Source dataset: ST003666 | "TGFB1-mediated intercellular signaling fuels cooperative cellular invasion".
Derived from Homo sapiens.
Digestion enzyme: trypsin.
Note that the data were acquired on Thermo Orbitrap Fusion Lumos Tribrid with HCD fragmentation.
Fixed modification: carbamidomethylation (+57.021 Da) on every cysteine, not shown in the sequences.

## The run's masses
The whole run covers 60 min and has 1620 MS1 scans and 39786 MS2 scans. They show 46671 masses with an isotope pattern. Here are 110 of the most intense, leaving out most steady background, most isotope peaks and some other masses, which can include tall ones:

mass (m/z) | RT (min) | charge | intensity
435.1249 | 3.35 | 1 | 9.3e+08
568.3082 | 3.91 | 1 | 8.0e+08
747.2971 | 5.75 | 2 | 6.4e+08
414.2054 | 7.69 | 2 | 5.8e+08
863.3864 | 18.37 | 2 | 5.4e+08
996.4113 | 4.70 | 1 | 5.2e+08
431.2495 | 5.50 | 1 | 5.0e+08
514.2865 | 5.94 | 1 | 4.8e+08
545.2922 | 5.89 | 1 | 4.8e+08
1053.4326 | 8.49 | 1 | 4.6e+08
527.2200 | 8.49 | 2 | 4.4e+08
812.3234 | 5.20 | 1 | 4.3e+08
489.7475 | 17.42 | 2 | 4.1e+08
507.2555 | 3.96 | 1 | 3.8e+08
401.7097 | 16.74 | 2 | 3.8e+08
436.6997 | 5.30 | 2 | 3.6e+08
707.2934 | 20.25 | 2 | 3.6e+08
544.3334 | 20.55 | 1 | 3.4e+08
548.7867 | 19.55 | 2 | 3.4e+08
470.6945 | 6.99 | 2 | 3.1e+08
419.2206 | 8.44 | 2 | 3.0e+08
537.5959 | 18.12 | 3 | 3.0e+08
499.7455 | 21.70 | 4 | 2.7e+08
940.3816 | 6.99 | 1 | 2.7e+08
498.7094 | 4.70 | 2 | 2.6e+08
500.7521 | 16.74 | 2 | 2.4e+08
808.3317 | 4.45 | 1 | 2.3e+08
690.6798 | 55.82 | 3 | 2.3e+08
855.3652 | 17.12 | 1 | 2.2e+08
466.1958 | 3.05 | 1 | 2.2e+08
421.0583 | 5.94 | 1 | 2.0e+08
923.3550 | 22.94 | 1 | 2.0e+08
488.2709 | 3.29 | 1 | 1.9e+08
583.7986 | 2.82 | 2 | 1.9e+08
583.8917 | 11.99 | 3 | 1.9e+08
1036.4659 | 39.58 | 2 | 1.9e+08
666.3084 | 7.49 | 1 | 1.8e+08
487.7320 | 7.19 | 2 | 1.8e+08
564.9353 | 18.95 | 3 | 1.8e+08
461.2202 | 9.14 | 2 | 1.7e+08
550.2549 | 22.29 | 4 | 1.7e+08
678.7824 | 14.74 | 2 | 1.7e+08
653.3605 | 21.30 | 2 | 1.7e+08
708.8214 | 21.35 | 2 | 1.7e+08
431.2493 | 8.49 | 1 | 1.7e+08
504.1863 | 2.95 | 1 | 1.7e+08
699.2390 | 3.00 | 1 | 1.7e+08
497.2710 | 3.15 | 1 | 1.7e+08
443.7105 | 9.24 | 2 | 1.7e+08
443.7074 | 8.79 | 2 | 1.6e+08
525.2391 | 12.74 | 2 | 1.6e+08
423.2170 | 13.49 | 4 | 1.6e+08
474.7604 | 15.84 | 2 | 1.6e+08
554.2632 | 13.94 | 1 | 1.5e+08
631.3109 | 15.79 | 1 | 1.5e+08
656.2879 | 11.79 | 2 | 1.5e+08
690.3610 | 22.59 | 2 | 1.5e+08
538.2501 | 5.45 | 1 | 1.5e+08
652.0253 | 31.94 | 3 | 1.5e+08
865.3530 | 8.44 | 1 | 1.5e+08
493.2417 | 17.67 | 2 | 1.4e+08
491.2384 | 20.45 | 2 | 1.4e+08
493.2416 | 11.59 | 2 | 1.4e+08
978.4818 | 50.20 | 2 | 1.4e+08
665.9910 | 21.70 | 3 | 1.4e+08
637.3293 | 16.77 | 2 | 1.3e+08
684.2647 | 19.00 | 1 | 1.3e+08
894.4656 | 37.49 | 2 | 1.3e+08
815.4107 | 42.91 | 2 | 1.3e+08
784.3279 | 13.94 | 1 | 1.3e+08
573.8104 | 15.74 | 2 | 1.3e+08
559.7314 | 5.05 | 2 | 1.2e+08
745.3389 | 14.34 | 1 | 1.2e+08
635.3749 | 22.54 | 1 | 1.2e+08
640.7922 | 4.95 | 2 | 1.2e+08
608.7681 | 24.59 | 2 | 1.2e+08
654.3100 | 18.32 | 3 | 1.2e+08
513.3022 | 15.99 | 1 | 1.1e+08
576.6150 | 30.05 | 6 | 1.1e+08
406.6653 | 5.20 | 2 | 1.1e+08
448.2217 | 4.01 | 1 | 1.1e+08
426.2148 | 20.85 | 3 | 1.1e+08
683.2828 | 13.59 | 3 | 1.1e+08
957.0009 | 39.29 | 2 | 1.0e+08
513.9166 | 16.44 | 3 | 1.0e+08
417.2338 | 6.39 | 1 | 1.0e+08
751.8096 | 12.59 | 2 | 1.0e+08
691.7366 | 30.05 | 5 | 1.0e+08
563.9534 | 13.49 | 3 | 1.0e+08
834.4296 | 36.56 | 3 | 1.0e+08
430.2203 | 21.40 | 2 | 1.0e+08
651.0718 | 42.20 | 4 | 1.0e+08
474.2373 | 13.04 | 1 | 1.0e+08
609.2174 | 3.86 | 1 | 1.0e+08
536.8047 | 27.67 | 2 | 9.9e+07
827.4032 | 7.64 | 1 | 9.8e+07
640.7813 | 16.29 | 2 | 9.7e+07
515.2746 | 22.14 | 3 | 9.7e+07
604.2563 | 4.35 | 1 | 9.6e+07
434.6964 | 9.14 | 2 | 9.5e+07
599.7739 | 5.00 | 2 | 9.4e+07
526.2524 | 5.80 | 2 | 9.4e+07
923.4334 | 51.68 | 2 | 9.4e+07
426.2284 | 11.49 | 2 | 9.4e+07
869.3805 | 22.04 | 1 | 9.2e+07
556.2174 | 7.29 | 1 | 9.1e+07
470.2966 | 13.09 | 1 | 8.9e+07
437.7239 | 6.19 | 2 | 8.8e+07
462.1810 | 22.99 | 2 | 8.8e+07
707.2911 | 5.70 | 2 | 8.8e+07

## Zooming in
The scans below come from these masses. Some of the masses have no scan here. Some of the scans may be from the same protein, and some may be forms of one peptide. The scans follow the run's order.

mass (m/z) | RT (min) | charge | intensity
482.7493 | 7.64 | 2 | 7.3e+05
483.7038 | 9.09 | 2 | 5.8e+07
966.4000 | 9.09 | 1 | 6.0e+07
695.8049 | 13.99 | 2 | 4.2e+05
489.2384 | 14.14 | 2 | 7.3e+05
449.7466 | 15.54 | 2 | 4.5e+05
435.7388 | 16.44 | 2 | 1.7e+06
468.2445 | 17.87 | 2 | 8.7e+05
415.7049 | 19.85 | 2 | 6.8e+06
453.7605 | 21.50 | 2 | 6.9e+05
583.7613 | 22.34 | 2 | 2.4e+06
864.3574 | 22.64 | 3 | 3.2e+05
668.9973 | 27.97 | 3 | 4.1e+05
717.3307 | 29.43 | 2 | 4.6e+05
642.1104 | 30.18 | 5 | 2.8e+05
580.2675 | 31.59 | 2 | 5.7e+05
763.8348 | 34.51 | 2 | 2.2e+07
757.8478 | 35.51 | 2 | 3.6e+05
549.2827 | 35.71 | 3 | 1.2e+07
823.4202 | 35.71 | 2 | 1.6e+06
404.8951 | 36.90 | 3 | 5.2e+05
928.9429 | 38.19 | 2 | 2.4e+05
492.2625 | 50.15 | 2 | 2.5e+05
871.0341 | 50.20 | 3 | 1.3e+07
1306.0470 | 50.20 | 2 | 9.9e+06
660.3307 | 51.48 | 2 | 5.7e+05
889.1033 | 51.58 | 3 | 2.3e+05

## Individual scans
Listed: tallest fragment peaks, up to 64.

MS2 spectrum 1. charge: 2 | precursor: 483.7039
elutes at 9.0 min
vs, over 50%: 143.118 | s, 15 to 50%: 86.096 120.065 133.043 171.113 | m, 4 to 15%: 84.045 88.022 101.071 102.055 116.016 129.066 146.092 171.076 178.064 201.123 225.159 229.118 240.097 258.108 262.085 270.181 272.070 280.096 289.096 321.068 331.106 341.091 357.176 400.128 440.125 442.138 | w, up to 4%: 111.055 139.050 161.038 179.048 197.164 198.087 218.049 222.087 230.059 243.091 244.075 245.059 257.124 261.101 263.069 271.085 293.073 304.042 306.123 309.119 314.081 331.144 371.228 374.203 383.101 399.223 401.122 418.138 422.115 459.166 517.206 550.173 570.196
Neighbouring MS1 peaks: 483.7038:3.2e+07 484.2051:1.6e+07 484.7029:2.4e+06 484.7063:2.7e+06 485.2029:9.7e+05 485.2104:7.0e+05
What each peak is:
- 120.065: y1
- 280.096: y2
- 440.125: y3
- 171.113: b2
- 270.181: b3
- 399.223: b4
- 102.055: y1-H2O
- 262.085: y2-H2O
- 422.115: y3-H2O
- 550.173: y4-H2O
- 143.118: a2
- 371.228: a4
- 201.123: VE-CO internal
- 229.118: VE internal
- 240.097: EQ-H2O internal
- 258.108: EQ internal
- 261.101: QC-CO internal
- 289.096: QC internal
- 293.073: CC-CO internal
- 321.068: CC internal
- 357.176: VEQ internal
- 400.128: EQC-H2O internal
- 418.138: EQC internal
- 517.206: VEQC internal
- 84.045: imm. E-H2O
- 86.096: imm. L/I
- 101.071: imm. Q
- 133.043: imm. C(cam)
Best match: GIVEQCCT
Estimated probability: 0.99
Protein: Insulin (INS, P01308)

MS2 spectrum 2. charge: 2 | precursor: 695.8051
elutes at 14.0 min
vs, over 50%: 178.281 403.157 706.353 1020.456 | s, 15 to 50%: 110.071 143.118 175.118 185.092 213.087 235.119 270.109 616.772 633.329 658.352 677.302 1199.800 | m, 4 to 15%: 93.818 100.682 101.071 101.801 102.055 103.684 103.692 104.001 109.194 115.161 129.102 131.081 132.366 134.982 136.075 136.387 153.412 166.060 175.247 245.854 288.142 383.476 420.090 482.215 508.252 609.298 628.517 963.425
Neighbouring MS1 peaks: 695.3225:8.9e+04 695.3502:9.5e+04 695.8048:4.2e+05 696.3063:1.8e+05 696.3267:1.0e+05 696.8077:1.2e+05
What each peak is:
- 175.118: y1
- 508.252: y4
- 609.298: y5
- 706.353: y6
- 963.425: y8
- 482.215: y8^2+
- 1020.456: y9
- 616.772: y11^2+
- 131.081: a2
- 270.109: PDG internal
- 102.055: imm. E
Best match: SAPDGPCPTGFER
Estimated probability: 0.99
Protein: Latent-transforming growth factor beta-binding protein 4 (LTBP4, Q8N2S1)

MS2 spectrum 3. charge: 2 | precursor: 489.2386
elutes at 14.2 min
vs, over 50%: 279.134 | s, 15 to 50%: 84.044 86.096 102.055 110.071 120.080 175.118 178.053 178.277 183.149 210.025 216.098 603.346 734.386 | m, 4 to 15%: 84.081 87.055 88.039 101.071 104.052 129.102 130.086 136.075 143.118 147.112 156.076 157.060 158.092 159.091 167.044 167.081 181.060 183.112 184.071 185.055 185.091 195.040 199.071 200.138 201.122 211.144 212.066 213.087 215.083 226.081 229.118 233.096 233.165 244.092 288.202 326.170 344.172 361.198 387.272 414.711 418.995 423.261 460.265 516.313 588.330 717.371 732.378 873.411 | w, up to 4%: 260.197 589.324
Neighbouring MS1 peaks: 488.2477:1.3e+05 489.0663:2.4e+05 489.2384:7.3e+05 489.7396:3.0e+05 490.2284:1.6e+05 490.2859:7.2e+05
What each peak is:
- 175.118: y1
- 288.202: y2
- 387.272: y3
- 516.313: y4
- 603.346: y5
- 734.386: y6
- 244.092: b2
- 158.092: y1-NH3
- 226.081: b2-H2O
- 87.055: a1
- 216.098: a2
- 84.044: imm. E-H2O
- 86.096: imm. L/I
- 102.055: imm. E
- 104.052: imm. M
Best match: NEMSEVLR
Estimated probability: 0.99
Protein: V-type proton ATPase catalytic subunit A (ATP6V1A, P38606)

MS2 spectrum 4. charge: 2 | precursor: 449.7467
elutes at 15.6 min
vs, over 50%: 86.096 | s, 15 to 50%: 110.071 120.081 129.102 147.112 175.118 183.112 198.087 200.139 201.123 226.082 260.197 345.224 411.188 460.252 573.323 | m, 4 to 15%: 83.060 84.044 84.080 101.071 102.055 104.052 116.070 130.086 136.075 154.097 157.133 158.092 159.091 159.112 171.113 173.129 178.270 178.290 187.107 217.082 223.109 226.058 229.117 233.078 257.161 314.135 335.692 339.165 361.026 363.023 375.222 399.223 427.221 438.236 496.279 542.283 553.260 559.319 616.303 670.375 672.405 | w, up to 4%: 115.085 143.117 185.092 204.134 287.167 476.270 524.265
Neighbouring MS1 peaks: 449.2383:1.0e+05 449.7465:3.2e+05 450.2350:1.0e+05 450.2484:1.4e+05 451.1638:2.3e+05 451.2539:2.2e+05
What each peak is:
- 147.112: y1
- 260.197: y2
- 375.222: y3
- 476.270: y4
- 573.323: y5
- 287.167: y5^2+
- 670.375: y6
- 335.692: y6^2+
- 229.117: b2
- 524.265: b5
- 129.102: y1-H2O
- 130.086: y1-NH3
- 201.123: a2
- 496.279: a5
- 314.135: PTD internal
- 411.188: DPPT internal
- 84.080: imm. K-NH3
- 86.096: imm. L/I
Best match: LDPPTDLK
Estimated probability: 0.99
Protein: Vesicle-associated membrane protein-associated protein A (VAPA, Q9P0L0)

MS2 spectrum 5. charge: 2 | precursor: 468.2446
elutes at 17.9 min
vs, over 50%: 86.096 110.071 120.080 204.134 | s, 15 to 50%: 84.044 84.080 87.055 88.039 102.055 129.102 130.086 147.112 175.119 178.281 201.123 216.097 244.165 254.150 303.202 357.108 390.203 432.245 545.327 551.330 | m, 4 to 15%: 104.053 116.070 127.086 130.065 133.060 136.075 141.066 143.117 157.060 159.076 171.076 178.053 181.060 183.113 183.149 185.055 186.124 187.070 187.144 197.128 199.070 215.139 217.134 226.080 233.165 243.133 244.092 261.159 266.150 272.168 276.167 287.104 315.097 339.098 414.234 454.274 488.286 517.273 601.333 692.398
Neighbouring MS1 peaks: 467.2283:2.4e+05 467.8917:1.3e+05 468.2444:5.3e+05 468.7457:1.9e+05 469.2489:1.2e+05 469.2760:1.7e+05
What each peak is:
- 147.112: y1
- 204.134: y2
- 303.202: y3
- 432.245: y4
- 545.327: y5
- 692.398: y6
- 244.092: b2
- 129.102: y1-H2O
- 130.086: y1-NH3
- 186.124: y2-H2O
- 414.234: y4-H2O
- 226.080: b2-H2O
- 87.055: a1
- 216.097: a2
- 390.203: EFL internal
- 84.044: imm. E-H2O
- 84.080: imm. K-NH3
- 86.096: imm. L/I
- 102.055: imm. E
- 120.080: imm. F
Best match: NEFLEVGK
Estimated probability: 0.99
Protein: Eukaryotic translation initiation factor 3 subunit A (EIF3A, Q14152)

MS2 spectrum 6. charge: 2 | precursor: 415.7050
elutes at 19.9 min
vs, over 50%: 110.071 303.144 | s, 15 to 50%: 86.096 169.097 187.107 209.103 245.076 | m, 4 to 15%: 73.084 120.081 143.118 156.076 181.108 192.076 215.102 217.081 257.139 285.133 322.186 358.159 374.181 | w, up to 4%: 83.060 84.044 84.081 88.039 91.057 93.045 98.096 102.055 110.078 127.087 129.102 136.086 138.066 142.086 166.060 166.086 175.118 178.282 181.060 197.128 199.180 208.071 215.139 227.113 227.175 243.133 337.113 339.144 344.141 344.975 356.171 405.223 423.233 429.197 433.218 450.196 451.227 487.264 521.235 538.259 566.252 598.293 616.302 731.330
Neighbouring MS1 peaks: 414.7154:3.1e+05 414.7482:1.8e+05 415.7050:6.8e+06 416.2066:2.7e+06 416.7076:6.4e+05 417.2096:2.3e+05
What each peak is:
- 166.086: y1
- 303.144: y2
- 374.181: y3
- 487.264: y4
- 616.302: y5
- 731.330: y6
- 215.102: b2
- 344.141: b3
- 285.133: y2-H2O
- 356.171: y3-H2O
- 598.293: y5-H2O
- 187.107: a2
- 181.108: AH-CO internal
- 209.103: AH internal
- 215.139: EL-CO internal
- 217.081: DE-CO internal
- 243.133: EL internal
- 245.076: DE internal
- 322.186: LAH internal
- 358.159: DEL internal
- 429.197: DELA internal
- 451.227: ELAH internal
- 84.044: imm. E-H2O
- 86.096: imm. L/I
- 88.039: imm. D
- 102.055: imm. E
- 110.071: imm. H
- 120.081: imm. F
Best match: VDELAHF
Estimated probability: 0.99
Protein: Melanoma-associated antigen 4 (MAGEA4, P43358)

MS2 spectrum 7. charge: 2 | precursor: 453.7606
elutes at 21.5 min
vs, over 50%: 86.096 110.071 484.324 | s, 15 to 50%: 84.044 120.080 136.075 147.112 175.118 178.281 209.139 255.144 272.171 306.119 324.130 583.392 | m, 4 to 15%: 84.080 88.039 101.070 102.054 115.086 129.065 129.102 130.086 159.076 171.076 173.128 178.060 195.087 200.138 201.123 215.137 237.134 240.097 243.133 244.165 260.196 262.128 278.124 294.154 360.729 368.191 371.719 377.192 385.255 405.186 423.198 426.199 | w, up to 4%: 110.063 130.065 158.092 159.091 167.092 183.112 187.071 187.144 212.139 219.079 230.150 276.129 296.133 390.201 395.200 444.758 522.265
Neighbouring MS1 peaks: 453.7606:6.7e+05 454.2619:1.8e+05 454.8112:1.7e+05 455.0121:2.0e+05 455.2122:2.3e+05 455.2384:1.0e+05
What each peak is:
- 175.118: y1
- 272.171: y2
- 385.255: y3
- 484.324: y4
- 583.392: y5
- 360.729: y6^2+
- 187.071: b2
- 324.130: b3
- 423.198: b4
- 522.265: b5
- 158.092: y1-NH3
- 255.144: y2-NH3
- 306.119: b3-H2O
- 405.186: b4-H2O
- 102.054: a1
- 159.076: a2
- 296.133: a3
- 395.200: a4
- 444.758: precursor-H2O^2+
- 167.092: GH-CO internal
- 195.087: GH internal
- 209.139: HV-CO internal
- 237.134: HV internal
- 294.154: GHV internal
- 84.044: imm. E-H2O
- 86.096: imm. L/I
- 110.071: imm. H
Best match: EGHVVIPR
Estimated probability: 0.99
Protein: CD44 antigen (CD44, P16070)

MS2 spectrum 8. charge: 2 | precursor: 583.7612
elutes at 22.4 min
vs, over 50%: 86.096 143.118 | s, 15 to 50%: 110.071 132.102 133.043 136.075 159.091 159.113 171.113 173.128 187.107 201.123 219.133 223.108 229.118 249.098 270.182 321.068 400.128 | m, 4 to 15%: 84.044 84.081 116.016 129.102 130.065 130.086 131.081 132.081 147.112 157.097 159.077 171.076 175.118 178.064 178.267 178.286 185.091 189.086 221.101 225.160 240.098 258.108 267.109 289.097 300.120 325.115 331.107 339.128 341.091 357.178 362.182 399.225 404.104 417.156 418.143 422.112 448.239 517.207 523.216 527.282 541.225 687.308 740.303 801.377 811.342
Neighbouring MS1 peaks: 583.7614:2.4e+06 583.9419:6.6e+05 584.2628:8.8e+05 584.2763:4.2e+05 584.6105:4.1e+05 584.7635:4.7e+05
Compared with scan 1, this peptide measures about 200.11 Da heavier. Shared peaks include that scan's b2, b3 and b4.
What each peak is:
- 132.102: y1
- 219.133: y2
- 171.113: b2
- 270.182: b3
- 399.225: b4
- 527.282: b5
- 687.308: b6
- 201.123: y2-H2O
- 143.118: a2
- 357.178: VEQ internal
- 517.207: VEQC internal
- 84.044: imm. E-H2O
- 86.096: imm. L/I
- 133.043: imm. C(cam)
Best match: GIVEQCCTSI
Estimated probability: 0.99
Protein: Insulin (INS, P01308)

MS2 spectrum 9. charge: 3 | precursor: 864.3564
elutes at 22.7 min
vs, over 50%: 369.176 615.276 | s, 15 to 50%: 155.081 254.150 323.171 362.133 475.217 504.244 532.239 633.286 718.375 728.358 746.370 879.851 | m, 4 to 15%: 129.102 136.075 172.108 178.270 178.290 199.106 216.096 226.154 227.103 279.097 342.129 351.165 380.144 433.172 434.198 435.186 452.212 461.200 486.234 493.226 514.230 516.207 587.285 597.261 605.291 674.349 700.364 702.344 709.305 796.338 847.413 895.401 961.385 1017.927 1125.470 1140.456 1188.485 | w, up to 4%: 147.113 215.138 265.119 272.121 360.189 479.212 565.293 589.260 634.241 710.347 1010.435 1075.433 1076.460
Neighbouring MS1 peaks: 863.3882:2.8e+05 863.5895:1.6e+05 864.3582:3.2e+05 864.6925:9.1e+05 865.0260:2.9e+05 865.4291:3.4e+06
What each peak is:
- 709.305: y7
- 796.338: y8
- 895.401: y9
- 1010.435: y10
- 1125.470: y11
- 879.851: y17^2+
- 961.385: y18^2+
- 1017.927: y19^2+
- 1075.433: y20^2+
- 1188.485: y22^2+
- 216.096: b2
- 461.200: y4-NH3
- 136.075: imm. Y
Best match: TNPEDIYPSNPTDDDVSSGSSSER with a sodium ion in place of a proton (+21.982 Da) (unlocalised)
Estimated probability: 0.40
Protein: CD44 antigen (CD44, P16070), if the peptide is right

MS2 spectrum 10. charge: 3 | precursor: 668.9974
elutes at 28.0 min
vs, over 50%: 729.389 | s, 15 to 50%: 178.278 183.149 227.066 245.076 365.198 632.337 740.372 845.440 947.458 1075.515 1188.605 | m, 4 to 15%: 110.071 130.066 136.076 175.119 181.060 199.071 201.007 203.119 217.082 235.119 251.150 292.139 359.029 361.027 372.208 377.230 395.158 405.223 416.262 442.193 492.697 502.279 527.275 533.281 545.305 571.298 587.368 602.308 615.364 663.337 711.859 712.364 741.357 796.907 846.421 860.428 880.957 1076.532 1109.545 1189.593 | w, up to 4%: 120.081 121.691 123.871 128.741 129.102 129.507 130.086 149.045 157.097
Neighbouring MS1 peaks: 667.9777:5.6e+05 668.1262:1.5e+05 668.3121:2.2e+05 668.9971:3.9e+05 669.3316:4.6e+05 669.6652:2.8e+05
What each peak is:
- 175.119: y1
- 416.262: y3
- 545.305: y4
- 632.337: y5
- 729.389: y6
- 365.198: y6^2+
- 860.428: y7
- 947.458: y8
- 1075.515: y9
- 1188.605: y10
- 663.337: y11^2+
- 711.859: y12^2+
- 740.372: y13^2+
- 796.907: y14^2+
- 845.440: y15^2+
- 880.957: y16^2+
- 245.076: b2
- 712.364: y6-NH3
- 227.066: b2-H2O
- 395.158: b4-H2O
- 217.082: a2
- 235.119: PH internal
- 251.150: HL internal
- 292.139: GPH internal
- 405.223: IGPH internal
- 442.193: PSEQ internal
- 502.279: PIGPH internal
- 615.364: PIGPHL internal
- 110.071: imm. H
Best match: EDAPIGPHLQSMPSEQIR
Estimated probability: 0.99
Protein: Eukaryotic translation initiation factor 3 subunit A (EIF3A, Q14152)

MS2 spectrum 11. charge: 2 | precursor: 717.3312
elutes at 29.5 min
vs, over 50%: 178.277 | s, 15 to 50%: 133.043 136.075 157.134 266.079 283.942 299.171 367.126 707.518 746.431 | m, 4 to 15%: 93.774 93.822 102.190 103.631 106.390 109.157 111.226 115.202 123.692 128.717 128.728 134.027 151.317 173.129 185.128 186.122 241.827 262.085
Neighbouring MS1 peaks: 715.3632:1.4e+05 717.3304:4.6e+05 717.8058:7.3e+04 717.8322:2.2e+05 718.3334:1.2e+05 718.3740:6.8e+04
What each peak is:
- 266.079: y2
- 367.126: y3
- 185.128: b2
- 299.171: b3
- 157.134: a2
- 133.043: imm. C(cam)
Best match: ALNVEPDGTGLTCS
Estimated probability: 0.65
Protein: Peroxiredoxin-5, mitochondrial (PRDX5, P30044), if the peptide is right

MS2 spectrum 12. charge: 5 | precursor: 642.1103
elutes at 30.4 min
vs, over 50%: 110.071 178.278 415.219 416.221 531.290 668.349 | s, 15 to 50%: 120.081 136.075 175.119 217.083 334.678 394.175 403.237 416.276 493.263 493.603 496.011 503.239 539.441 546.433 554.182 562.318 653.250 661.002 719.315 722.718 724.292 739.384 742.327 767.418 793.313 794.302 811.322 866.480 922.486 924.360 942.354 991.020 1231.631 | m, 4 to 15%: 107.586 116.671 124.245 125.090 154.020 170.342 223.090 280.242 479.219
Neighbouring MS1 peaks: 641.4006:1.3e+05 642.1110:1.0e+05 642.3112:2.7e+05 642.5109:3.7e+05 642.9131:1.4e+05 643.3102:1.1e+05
What each peak is:
- 175.119: y1
- 403.237: y3
- 531.290: y4
- 668.349: y5
- 334.678: y5^2+
- 767.418: y6
- 866.480: y7
- 562.318: y10^2+
- 739.384: y13^2+
- 493.263: y13^3+
- 722.718: y19^3+
- 554.182: b5
- 653.250: b6
- 724.292: b7
- 811.322: b8
- 942.354: b9
- 793.313: b8-H2O
- 924.360: b9-H2O
- 503.239: HVEH internal
- 110.071: imm. H
Best match: DDEHGVASMVSVHVEHPQEASVVVHQVER
Estimated probability: 0.99
Protein: Latent-transforming growth factor beta-binding protein 4 (LTBP4, Q8N2S1)

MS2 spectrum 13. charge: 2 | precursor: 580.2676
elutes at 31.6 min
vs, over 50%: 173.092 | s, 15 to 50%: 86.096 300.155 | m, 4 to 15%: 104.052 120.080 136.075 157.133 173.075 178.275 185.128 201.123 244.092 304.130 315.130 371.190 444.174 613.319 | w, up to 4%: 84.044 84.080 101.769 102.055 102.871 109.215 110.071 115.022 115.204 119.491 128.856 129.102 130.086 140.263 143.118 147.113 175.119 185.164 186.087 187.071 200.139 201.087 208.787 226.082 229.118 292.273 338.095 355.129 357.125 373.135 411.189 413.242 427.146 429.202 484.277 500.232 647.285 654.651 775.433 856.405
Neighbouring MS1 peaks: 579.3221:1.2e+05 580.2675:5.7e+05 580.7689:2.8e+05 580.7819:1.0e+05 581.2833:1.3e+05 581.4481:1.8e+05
What each peak is:
- 173.092: y2
- 304.130: y3
- 185.128: b2
- 300.155: b3
- 413.242: b4
- 484.277: b5
- 613.319: b6
- 856.405: b8
- 157.133: a2
- 201.087: AE internal
- 201.123: LD-CO internal
- 226.082: EN-H2O internal
- 229.118: LD internal
- 244.092: EN internal
- 315.130: AEN internal
- 373.135: ENE internal
- 444.174: AENE internal
- 84.044: imm. E-H2O
- 86.096: imm. L/I
- 102.055: imm. E
- 104.052: imm. M
Best match: ALDIAENEMPG
Estimated probability: 0.99
Protein: Adenosylhomocysteinase (AHCY, P23526)

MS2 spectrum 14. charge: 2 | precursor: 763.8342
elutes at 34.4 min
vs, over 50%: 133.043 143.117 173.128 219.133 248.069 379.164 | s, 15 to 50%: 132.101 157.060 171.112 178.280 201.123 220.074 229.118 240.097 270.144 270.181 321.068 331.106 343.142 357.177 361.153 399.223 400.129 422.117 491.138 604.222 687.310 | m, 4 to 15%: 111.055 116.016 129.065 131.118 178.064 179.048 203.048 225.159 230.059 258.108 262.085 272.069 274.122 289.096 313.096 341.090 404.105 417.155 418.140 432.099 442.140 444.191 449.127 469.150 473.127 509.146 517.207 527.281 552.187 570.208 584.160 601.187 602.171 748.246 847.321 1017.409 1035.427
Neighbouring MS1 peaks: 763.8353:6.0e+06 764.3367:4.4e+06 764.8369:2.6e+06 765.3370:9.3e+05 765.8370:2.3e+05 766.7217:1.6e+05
Compared with scan 8, this peptide measures about 360.15 Da heavier. The peaks in common include scan 8's b2, b3, b4, b5, b6, y1 and y2.
What each peak is:
- 132.101: y1
- 219.133: y2
- 379.164: y3
- 171.112: b2
- 270.181: b3
- 399.223: b4
- 527.281: b5
- 687.310: b6
- 1035.427: b9
- 201.123: y2-H2O
- 361.153: y3-H2O
- 1017.409: b9-H2O
- 143.117: a2
- 357.177: VEQ internal
- 400.129: EQC-H2O internal
- 404.105: CCT-H2O internal
- 418.140: EQC internal
- 422.117: CCT internal
- 449.127: QCC internal
- 509.146: CCTS internal
- 517.207: VEQC internal
- 133.043: imm. C(cam)
Best match: GIVEQCCTSICSL
Estimated probability: 0.99
Protein: Insulin (INS, P01308)

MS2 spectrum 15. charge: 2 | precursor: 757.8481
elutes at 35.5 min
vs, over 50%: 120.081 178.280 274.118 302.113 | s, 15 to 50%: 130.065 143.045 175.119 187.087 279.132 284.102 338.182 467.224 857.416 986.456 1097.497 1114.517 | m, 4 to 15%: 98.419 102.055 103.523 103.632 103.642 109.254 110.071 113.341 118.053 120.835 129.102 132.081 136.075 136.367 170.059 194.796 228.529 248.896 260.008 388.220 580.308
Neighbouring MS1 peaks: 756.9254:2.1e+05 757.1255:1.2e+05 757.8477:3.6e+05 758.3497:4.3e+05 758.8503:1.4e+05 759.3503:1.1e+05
What each peak is:
- 175.119: y1
- 338.182: y2
- 467.224: y3
- 580.308: y4
- 857.416: y6
- 986.456: y7
- 1114.517: y8
- 302.113: b2
- 1097.497: y8-NH3
- 284.102: b2-H2O
- 274.118: a2
- 102.055: imm. E
- 136.075: imm. Y
Best match: DWVQENYLEYR
Estimated probability: 0.99
Protein: Melanoma-associated antigen 4 (MAGEA4, P43358) (or a close relative)

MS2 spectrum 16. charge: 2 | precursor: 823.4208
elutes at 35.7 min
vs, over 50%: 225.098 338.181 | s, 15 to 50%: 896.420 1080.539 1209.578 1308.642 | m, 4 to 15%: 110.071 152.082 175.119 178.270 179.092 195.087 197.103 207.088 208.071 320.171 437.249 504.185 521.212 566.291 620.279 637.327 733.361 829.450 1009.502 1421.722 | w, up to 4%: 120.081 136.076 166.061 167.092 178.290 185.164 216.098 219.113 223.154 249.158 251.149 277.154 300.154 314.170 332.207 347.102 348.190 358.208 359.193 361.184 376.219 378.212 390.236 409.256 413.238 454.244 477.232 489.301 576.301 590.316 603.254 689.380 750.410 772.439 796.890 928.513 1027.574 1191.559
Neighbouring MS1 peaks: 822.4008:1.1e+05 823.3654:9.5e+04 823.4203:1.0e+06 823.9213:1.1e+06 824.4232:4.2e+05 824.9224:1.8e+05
What each peak is:
- 175.119: y1
- 361.184: y3
- 521.212: y4
- 620.279: y5
- 733.361: y6
- 896.420: y7
- 1009.502: y8
- 1080.539: y9
- 1209.578: y10
- 1308.642: y11
- 1421.722: y12
- 225.098: b2
- 338.181: b3
- 437.249: b4
- 566.291: b5
- 637.327: b6
- 750.410: b7
- 504.185: y4-NH3
- 603.254: y5-NH3
- 1191.559: y10-H2O
- 207.088: b2-H2O
- 320.171: b3-H2O
- 197.103: a2
- 409.256: a4
- 223.154: HL-CO internal
- 249.158: LY-CO internal
- 251.149: HL internal
- 277.154: LY internal
- 300.154: VEA internal
- 314.170: EAL internal
- 347.102: CGE internal
- 348.190: ALY internal
- 376.219: YLV internal
- 390.236: LYL internal
- 413.238: LVEA internal
- 477.232: EALY internal
- 489.301: LYLV internal
- 110.071: imm. H
- 136.076: imm. Y
Best match: SHLVEALYLVCGER
Estimated probability: 0.99
Protein: Insulin (INS, P01308) (or a close relative)

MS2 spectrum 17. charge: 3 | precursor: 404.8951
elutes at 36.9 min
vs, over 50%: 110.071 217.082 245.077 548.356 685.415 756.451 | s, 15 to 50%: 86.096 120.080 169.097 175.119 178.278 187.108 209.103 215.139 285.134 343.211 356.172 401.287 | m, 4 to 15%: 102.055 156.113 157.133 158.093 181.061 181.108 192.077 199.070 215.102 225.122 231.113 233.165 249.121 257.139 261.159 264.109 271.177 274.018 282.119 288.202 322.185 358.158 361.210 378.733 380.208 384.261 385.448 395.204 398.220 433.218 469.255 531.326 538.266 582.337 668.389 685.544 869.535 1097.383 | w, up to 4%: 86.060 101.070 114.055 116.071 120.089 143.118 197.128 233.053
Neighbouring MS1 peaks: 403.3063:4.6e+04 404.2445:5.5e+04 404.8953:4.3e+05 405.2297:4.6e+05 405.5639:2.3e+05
Against scan 6, this peptide measures about 382.27 Da heavier. The peaks in common include that scan's b2. Moved by the same mass: scan 6's y1 to 548.356 (y4 here), y2 to 685.415 (y5 here), y3 to 756.451 (y6 here), y4 to 869.535 (y7 here).
What each peak is:
- 175.119: y1
- 288.202: y2
- 401.287: y3
- 548.356: y4
- 685.415: y5
- 343.211: y5^2+
- 756.451: y6
- 378.733: y6^2+
- 869.535: y7
- 215.102: b2
- 158.093: y1-NH3
- 271.177: y2-NH3
- 384.261: y3-NH3
- 531.326: y4-NH3
- 668.389: y5-NH3
- 187.108: a2
- 181.108: AH-CO internal
- 209.103: AH internal
- 217.082: DE-CO internal
- 233.165: FL-CO internal
- 245.077: DE internal
- 257.139: HF-CO internal
- 261.159: FL internal
- 285.134: HF internal
- 322.185: LAH internal
- 356.172: AHF internal
- 358.158: DEL internal
- 398.220: HFL internal
- 469.255: LAHF internal
- 86.096: imm. L/I
- 102.055: imm. E
- 110.071: imm. H
- 120.080: imm. F
Best match: VDELAHFLLR
Estimated probability: 0.99
Protein: Melanoma-associated antigen 4 (MAGEA4, P43358)

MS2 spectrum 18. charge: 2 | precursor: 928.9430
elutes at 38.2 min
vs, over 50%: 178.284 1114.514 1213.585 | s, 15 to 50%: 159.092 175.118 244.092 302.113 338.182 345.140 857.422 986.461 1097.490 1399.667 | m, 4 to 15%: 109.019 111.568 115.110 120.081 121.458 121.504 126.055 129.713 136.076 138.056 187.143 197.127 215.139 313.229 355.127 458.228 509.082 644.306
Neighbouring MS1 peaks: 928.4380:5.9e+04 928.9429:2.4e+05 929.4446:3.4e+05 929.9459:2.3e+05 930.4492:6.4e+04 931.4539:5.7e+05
Relative to scan 15, this peptide measures about 342.19 Da heavier. The peaks in common include that scan's y1, y2, y6 and y7. Shifted by that mass: that scan's b2 to 644.306 (b5 here).
What each peak is:
- 175.118: y1
- 338.182: y2
- 857.422: y6
- 986.461: y7
- 1213.585: y9
- 1399.667: y10
- 215.139: b2
- 458.228: b4
- 644.306: b5
- 1114.514: b9
- 197.127: b2-H2O
- 1097.490: b9-NH3
- 187.143: a2
- 244.092: QD internal
- 302.113: DW internal
- 345.140: TQD internal
- 136.076: imm. Y
- 159.092: imm. W
Best match: LTQDWVQENYLEYR
Estimated probability: 0.99
Protein: Melanoma-associated antigen 4 (MAGEA4, P43358) (or a close relative)

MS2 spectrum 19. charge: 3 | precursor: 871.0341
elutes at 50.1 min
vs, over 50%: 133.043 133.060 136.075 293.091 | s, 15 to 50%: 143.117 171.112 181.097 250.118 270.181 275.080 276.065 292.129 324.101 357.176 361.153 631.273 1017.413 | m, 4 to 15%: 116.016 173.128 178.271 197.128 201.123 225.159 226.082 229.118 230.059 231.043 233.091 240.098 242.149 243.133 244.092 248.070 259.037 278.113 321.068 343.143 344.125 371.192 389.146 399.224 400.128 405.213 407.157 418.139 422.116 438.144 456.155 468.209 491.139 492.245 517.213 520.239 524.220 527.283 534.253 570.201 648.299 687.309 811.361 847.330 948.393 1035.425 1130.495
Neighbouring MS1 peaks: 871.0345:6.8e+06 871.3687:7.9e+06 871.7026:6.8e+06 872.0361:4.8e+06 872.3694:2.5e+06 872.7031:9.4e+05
Relative to scan 14, this peptide measures about 1084.43 Da heavier. Shared peaks include scan 14's b2, b3, b4, b5, b6 and b9.
What each peak is:
- 133.060: y1
- 293.091: y2
- 456.155: y3
- 570.201: y4
- 171.112: b2
- 270.181: b3
- 399.224: b4
- 527.283: b5
- 687.309: b6
- 948.393: b8
- 1035.425: b9
- 275.080: y2-H2O
- 276.065: y2-NH3
- 438.144: y3-H2O
- 1017.413: b9-H2O
- 1130.495: b10-H2O
- 143.117: a2
- 173.128: SI-CO internal
- 201.123: SI internal
- 226.082: EN-H2O internal
- 229.118: VE internal
- 230.059: CS-H2O internal
- 242.149: QL internal
- 243.133: LE internal
- 244.092: EN internal
- 248.070: CS internal
- 250.118: NY-CO internal
- 278.113: NY internal
- 292.129: YQ internal
- 321.068: CC internal
- 324.101: YC internal
- 343.143: SIC-H2O internal
- 357.176: VEQ internal
- 361.153: SIC internal
- 371.192: QLE internal
- 389.146: ENY-H2O internal
- 400.128: EQC-H2O internal
- 405.213: LYQ internal
- 407.157: ENY internal
- 418.139: EQC internal
- 422.116: CCT internal
- 492.245: SLYQ internal
- 520.239: LENY internal
- 524.220: CSLY internal
- 534.253: YQLE internal
- 133.043: imm. C(cam)
- 136.075: imm. Y
Best match: GIVEQCCTSICSLYQLENYCN
Estimated probability: 0.99
Protein: Insulin (INS, P01308)

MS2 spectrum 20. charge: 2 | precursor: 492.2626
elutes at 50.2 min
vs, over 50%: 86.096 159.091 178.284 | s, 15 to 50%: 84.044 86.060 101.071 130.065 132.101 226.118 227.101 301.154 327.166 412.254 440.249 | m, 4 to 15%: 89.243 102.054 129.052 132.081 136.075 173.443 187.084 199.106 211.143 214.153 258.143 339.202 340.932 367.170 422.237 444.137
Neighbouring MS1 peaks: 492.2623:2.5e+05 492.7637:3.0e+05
What each peak is:
- 132.101: y1
- 199.106: b2
- 327.166: b3
- 440.249: b4
- 422.237: b4-H2O
- 412.254: a4
- 211.143: IP internal
- 226.118: PQ internal
- 227.101: PE internal
- 339.202: PQI internal
- 84.044: imm. E-H2O
- 86.096: imm. L/I
- 101.071: imm. Q
- 102.054: imm. E
- 159.091: imm. W
Best match: TPQIPEWL
Estimated probability: 0.95
Protein: CD44 antigen (CD44, P16070)

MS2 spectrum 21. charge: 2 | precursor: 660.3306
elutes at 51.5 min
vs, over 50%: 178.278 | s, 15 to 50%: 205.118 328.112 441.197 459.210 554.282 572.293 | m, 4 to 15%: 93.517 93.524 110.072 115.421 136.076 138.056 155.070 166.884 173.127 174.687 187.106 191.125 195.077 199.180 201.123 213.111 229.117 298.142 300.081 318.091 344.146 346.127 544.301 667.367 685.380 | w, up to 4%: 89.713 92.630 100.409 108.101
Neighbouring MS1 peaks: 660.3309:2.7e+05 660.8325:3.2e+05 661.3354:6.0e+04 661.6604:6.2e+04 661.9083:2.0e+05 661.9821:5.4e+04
What each peak is:
- 205.118: y2
- 346.127: b3
- 459.210: b4
- 572.293: b5
- 685.380: b6
- 187.106: y2-H2O
- 328.112: b3-H2O
- 441.197: b4-H2O
- 554.282: b5-H2O
- 667.367: b6-H2O
- 544.301: a5
- 300.081: DDS-H2O internal
- 318.091: DDS internal
- 344.146: LDD internal
Best match: ETDLLLDDSLVS
Estimated probability: 0.90
Protein: Peroxiredoxin-5, mitochondrial (PRDX5, P30044)

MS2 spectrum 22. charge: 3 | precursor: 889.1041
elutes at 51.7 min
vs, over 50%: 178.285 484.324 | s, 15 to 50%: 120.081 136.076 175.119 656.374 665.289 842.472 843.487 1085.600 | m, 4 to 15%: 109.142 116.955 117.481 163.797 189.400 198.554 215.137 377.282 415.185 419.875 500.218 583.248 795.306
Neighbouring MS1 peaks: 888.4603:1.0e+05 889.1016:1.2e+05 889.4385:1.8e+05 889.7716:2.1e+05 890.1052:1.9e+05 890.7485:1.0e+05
What each peak is:
- 175.119: y1
- 484.324: y4
- 656.374: y6
- 842.472: y8
- 1085.600: y11
- 415.185: b4
- 215.137: a2
- 136.076: imm. Y
Best match: LEGDMATIQVYEETSGVSVGDPVLR
Estimated probability: 0.90
Protein: V-type proton ATPase catalytic subunit A (ATP6V1A, P38606)

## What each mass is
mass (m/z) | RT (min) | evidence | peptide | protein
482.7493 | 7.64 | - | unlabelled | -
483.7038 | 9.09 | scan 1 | GIVEQCCT | INS
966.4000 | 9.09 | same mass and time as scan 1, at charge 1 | GIVEQCCT | INS
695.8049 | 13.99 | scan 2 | SAPDGPCPTGFER | LTBP4
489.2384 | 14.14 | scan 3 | NEMSEVLR | ATP6V1A
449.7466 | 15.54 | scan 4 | LDPPTDLK | VAPA
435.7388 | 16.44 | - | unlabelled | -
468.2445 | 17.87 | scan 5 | NEFLEVGK | EIF3A
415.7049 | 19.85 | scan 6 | VDELAHF | MAGEA4
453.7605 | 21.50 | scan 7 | EGHVVIPR | CD44
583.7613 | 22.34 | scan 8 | GIVEQCCTSI | INS
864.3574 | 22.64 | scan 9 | TNPEDIYPSNPTDDDVSSGSSSER with a sodium ion in place of a proton (+21.982 Da); the site is not settled (only a guess) | CD44, if the peptide is right
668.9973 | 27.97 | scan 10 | EDAPIGPHLQSMPSEQIR | EIF3A
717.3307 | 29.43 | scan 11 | ALNVEPDGTGLTCS (uncertain) | PRDX5, if the peptide is right
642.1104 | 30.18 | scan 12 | DDEHGVASMVSVHVEHPQEASVVVHQVER | LTBP4
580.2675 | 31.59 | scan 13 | ALDIAENEMPG | AHCY
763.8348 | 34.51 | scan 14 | GIVEQCCTSICSL | INS
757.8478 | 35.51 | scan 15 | DWVQENYLEYR | MAGEA4 (or a close relative)
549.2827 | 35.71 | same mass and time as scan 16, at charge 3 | SHLVEALYLVCGER | INS (or a close relative)
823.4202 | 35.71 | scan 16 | SHLVEALYLVCGER | INS (or a close relative)
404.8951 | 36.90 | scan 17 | VDELAHFLLR | MAGEA4
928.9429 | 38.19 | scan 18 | LTQDWVQENYLEYR | MAGEA4 (or a close relative)
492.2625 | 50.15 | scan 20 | TPQIPEWL | CD44
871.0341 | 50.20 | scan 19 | GIVEQCCTSICSLYQLENYCN | INS
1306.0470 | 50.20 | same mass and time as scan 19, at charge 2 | GIVEQCCTSICSLYQLENYCN | INS
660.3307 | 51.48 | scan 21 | ETDLLLDDSLVS | PRDX5
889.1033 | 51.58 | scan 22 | LEGDMATIQVYEETSGVSVGDPVLR | ATP6V1A

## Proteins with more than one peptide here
- Scans 1, 8, 14, 16 and 19: 5 peptides of Insulin (INS, P01308). These scans cover residues 33-46 and 90-110 of its 110 residues. 1 of the peptides could also come from a close relative.
- Scans 2 and 12: 2 peptides of Latent-transforming growth factor beta-binding protein 4 (LTBP4, Q8N2S1). These scans cover residues 211-239 and 338-350 of its 1624 residues.
- Scans 3 and 22: 2 peptides of V-type proton ATPase catalytic subunit A (ATP6V1A, P38606). These scans cover residues 57-81 and 282-289 of its 617 residues.
- Scans 5 and 10: 2 peptides of Eukaryotic translation initiation factor 3 subunit A (EIF3A, Q14152). These scans cover residues 16-23 and 503-520 of its 1382 residues.
- Scans 6, 15, 17 and 18: 4 peptides of Melanoma-associated antigen 4 (MAGEA4, P43358). These scans cover residues 114-123 and 247-260 of its 317 residues. 2 of the peptides could also come from a close relative.
- Scans 7 and 20: 2 peptides of CD44 antigen (CD44, P16070). These scans cover residues 83-90 and 644-651 of its 742 residues. Scan 9 may belong here too.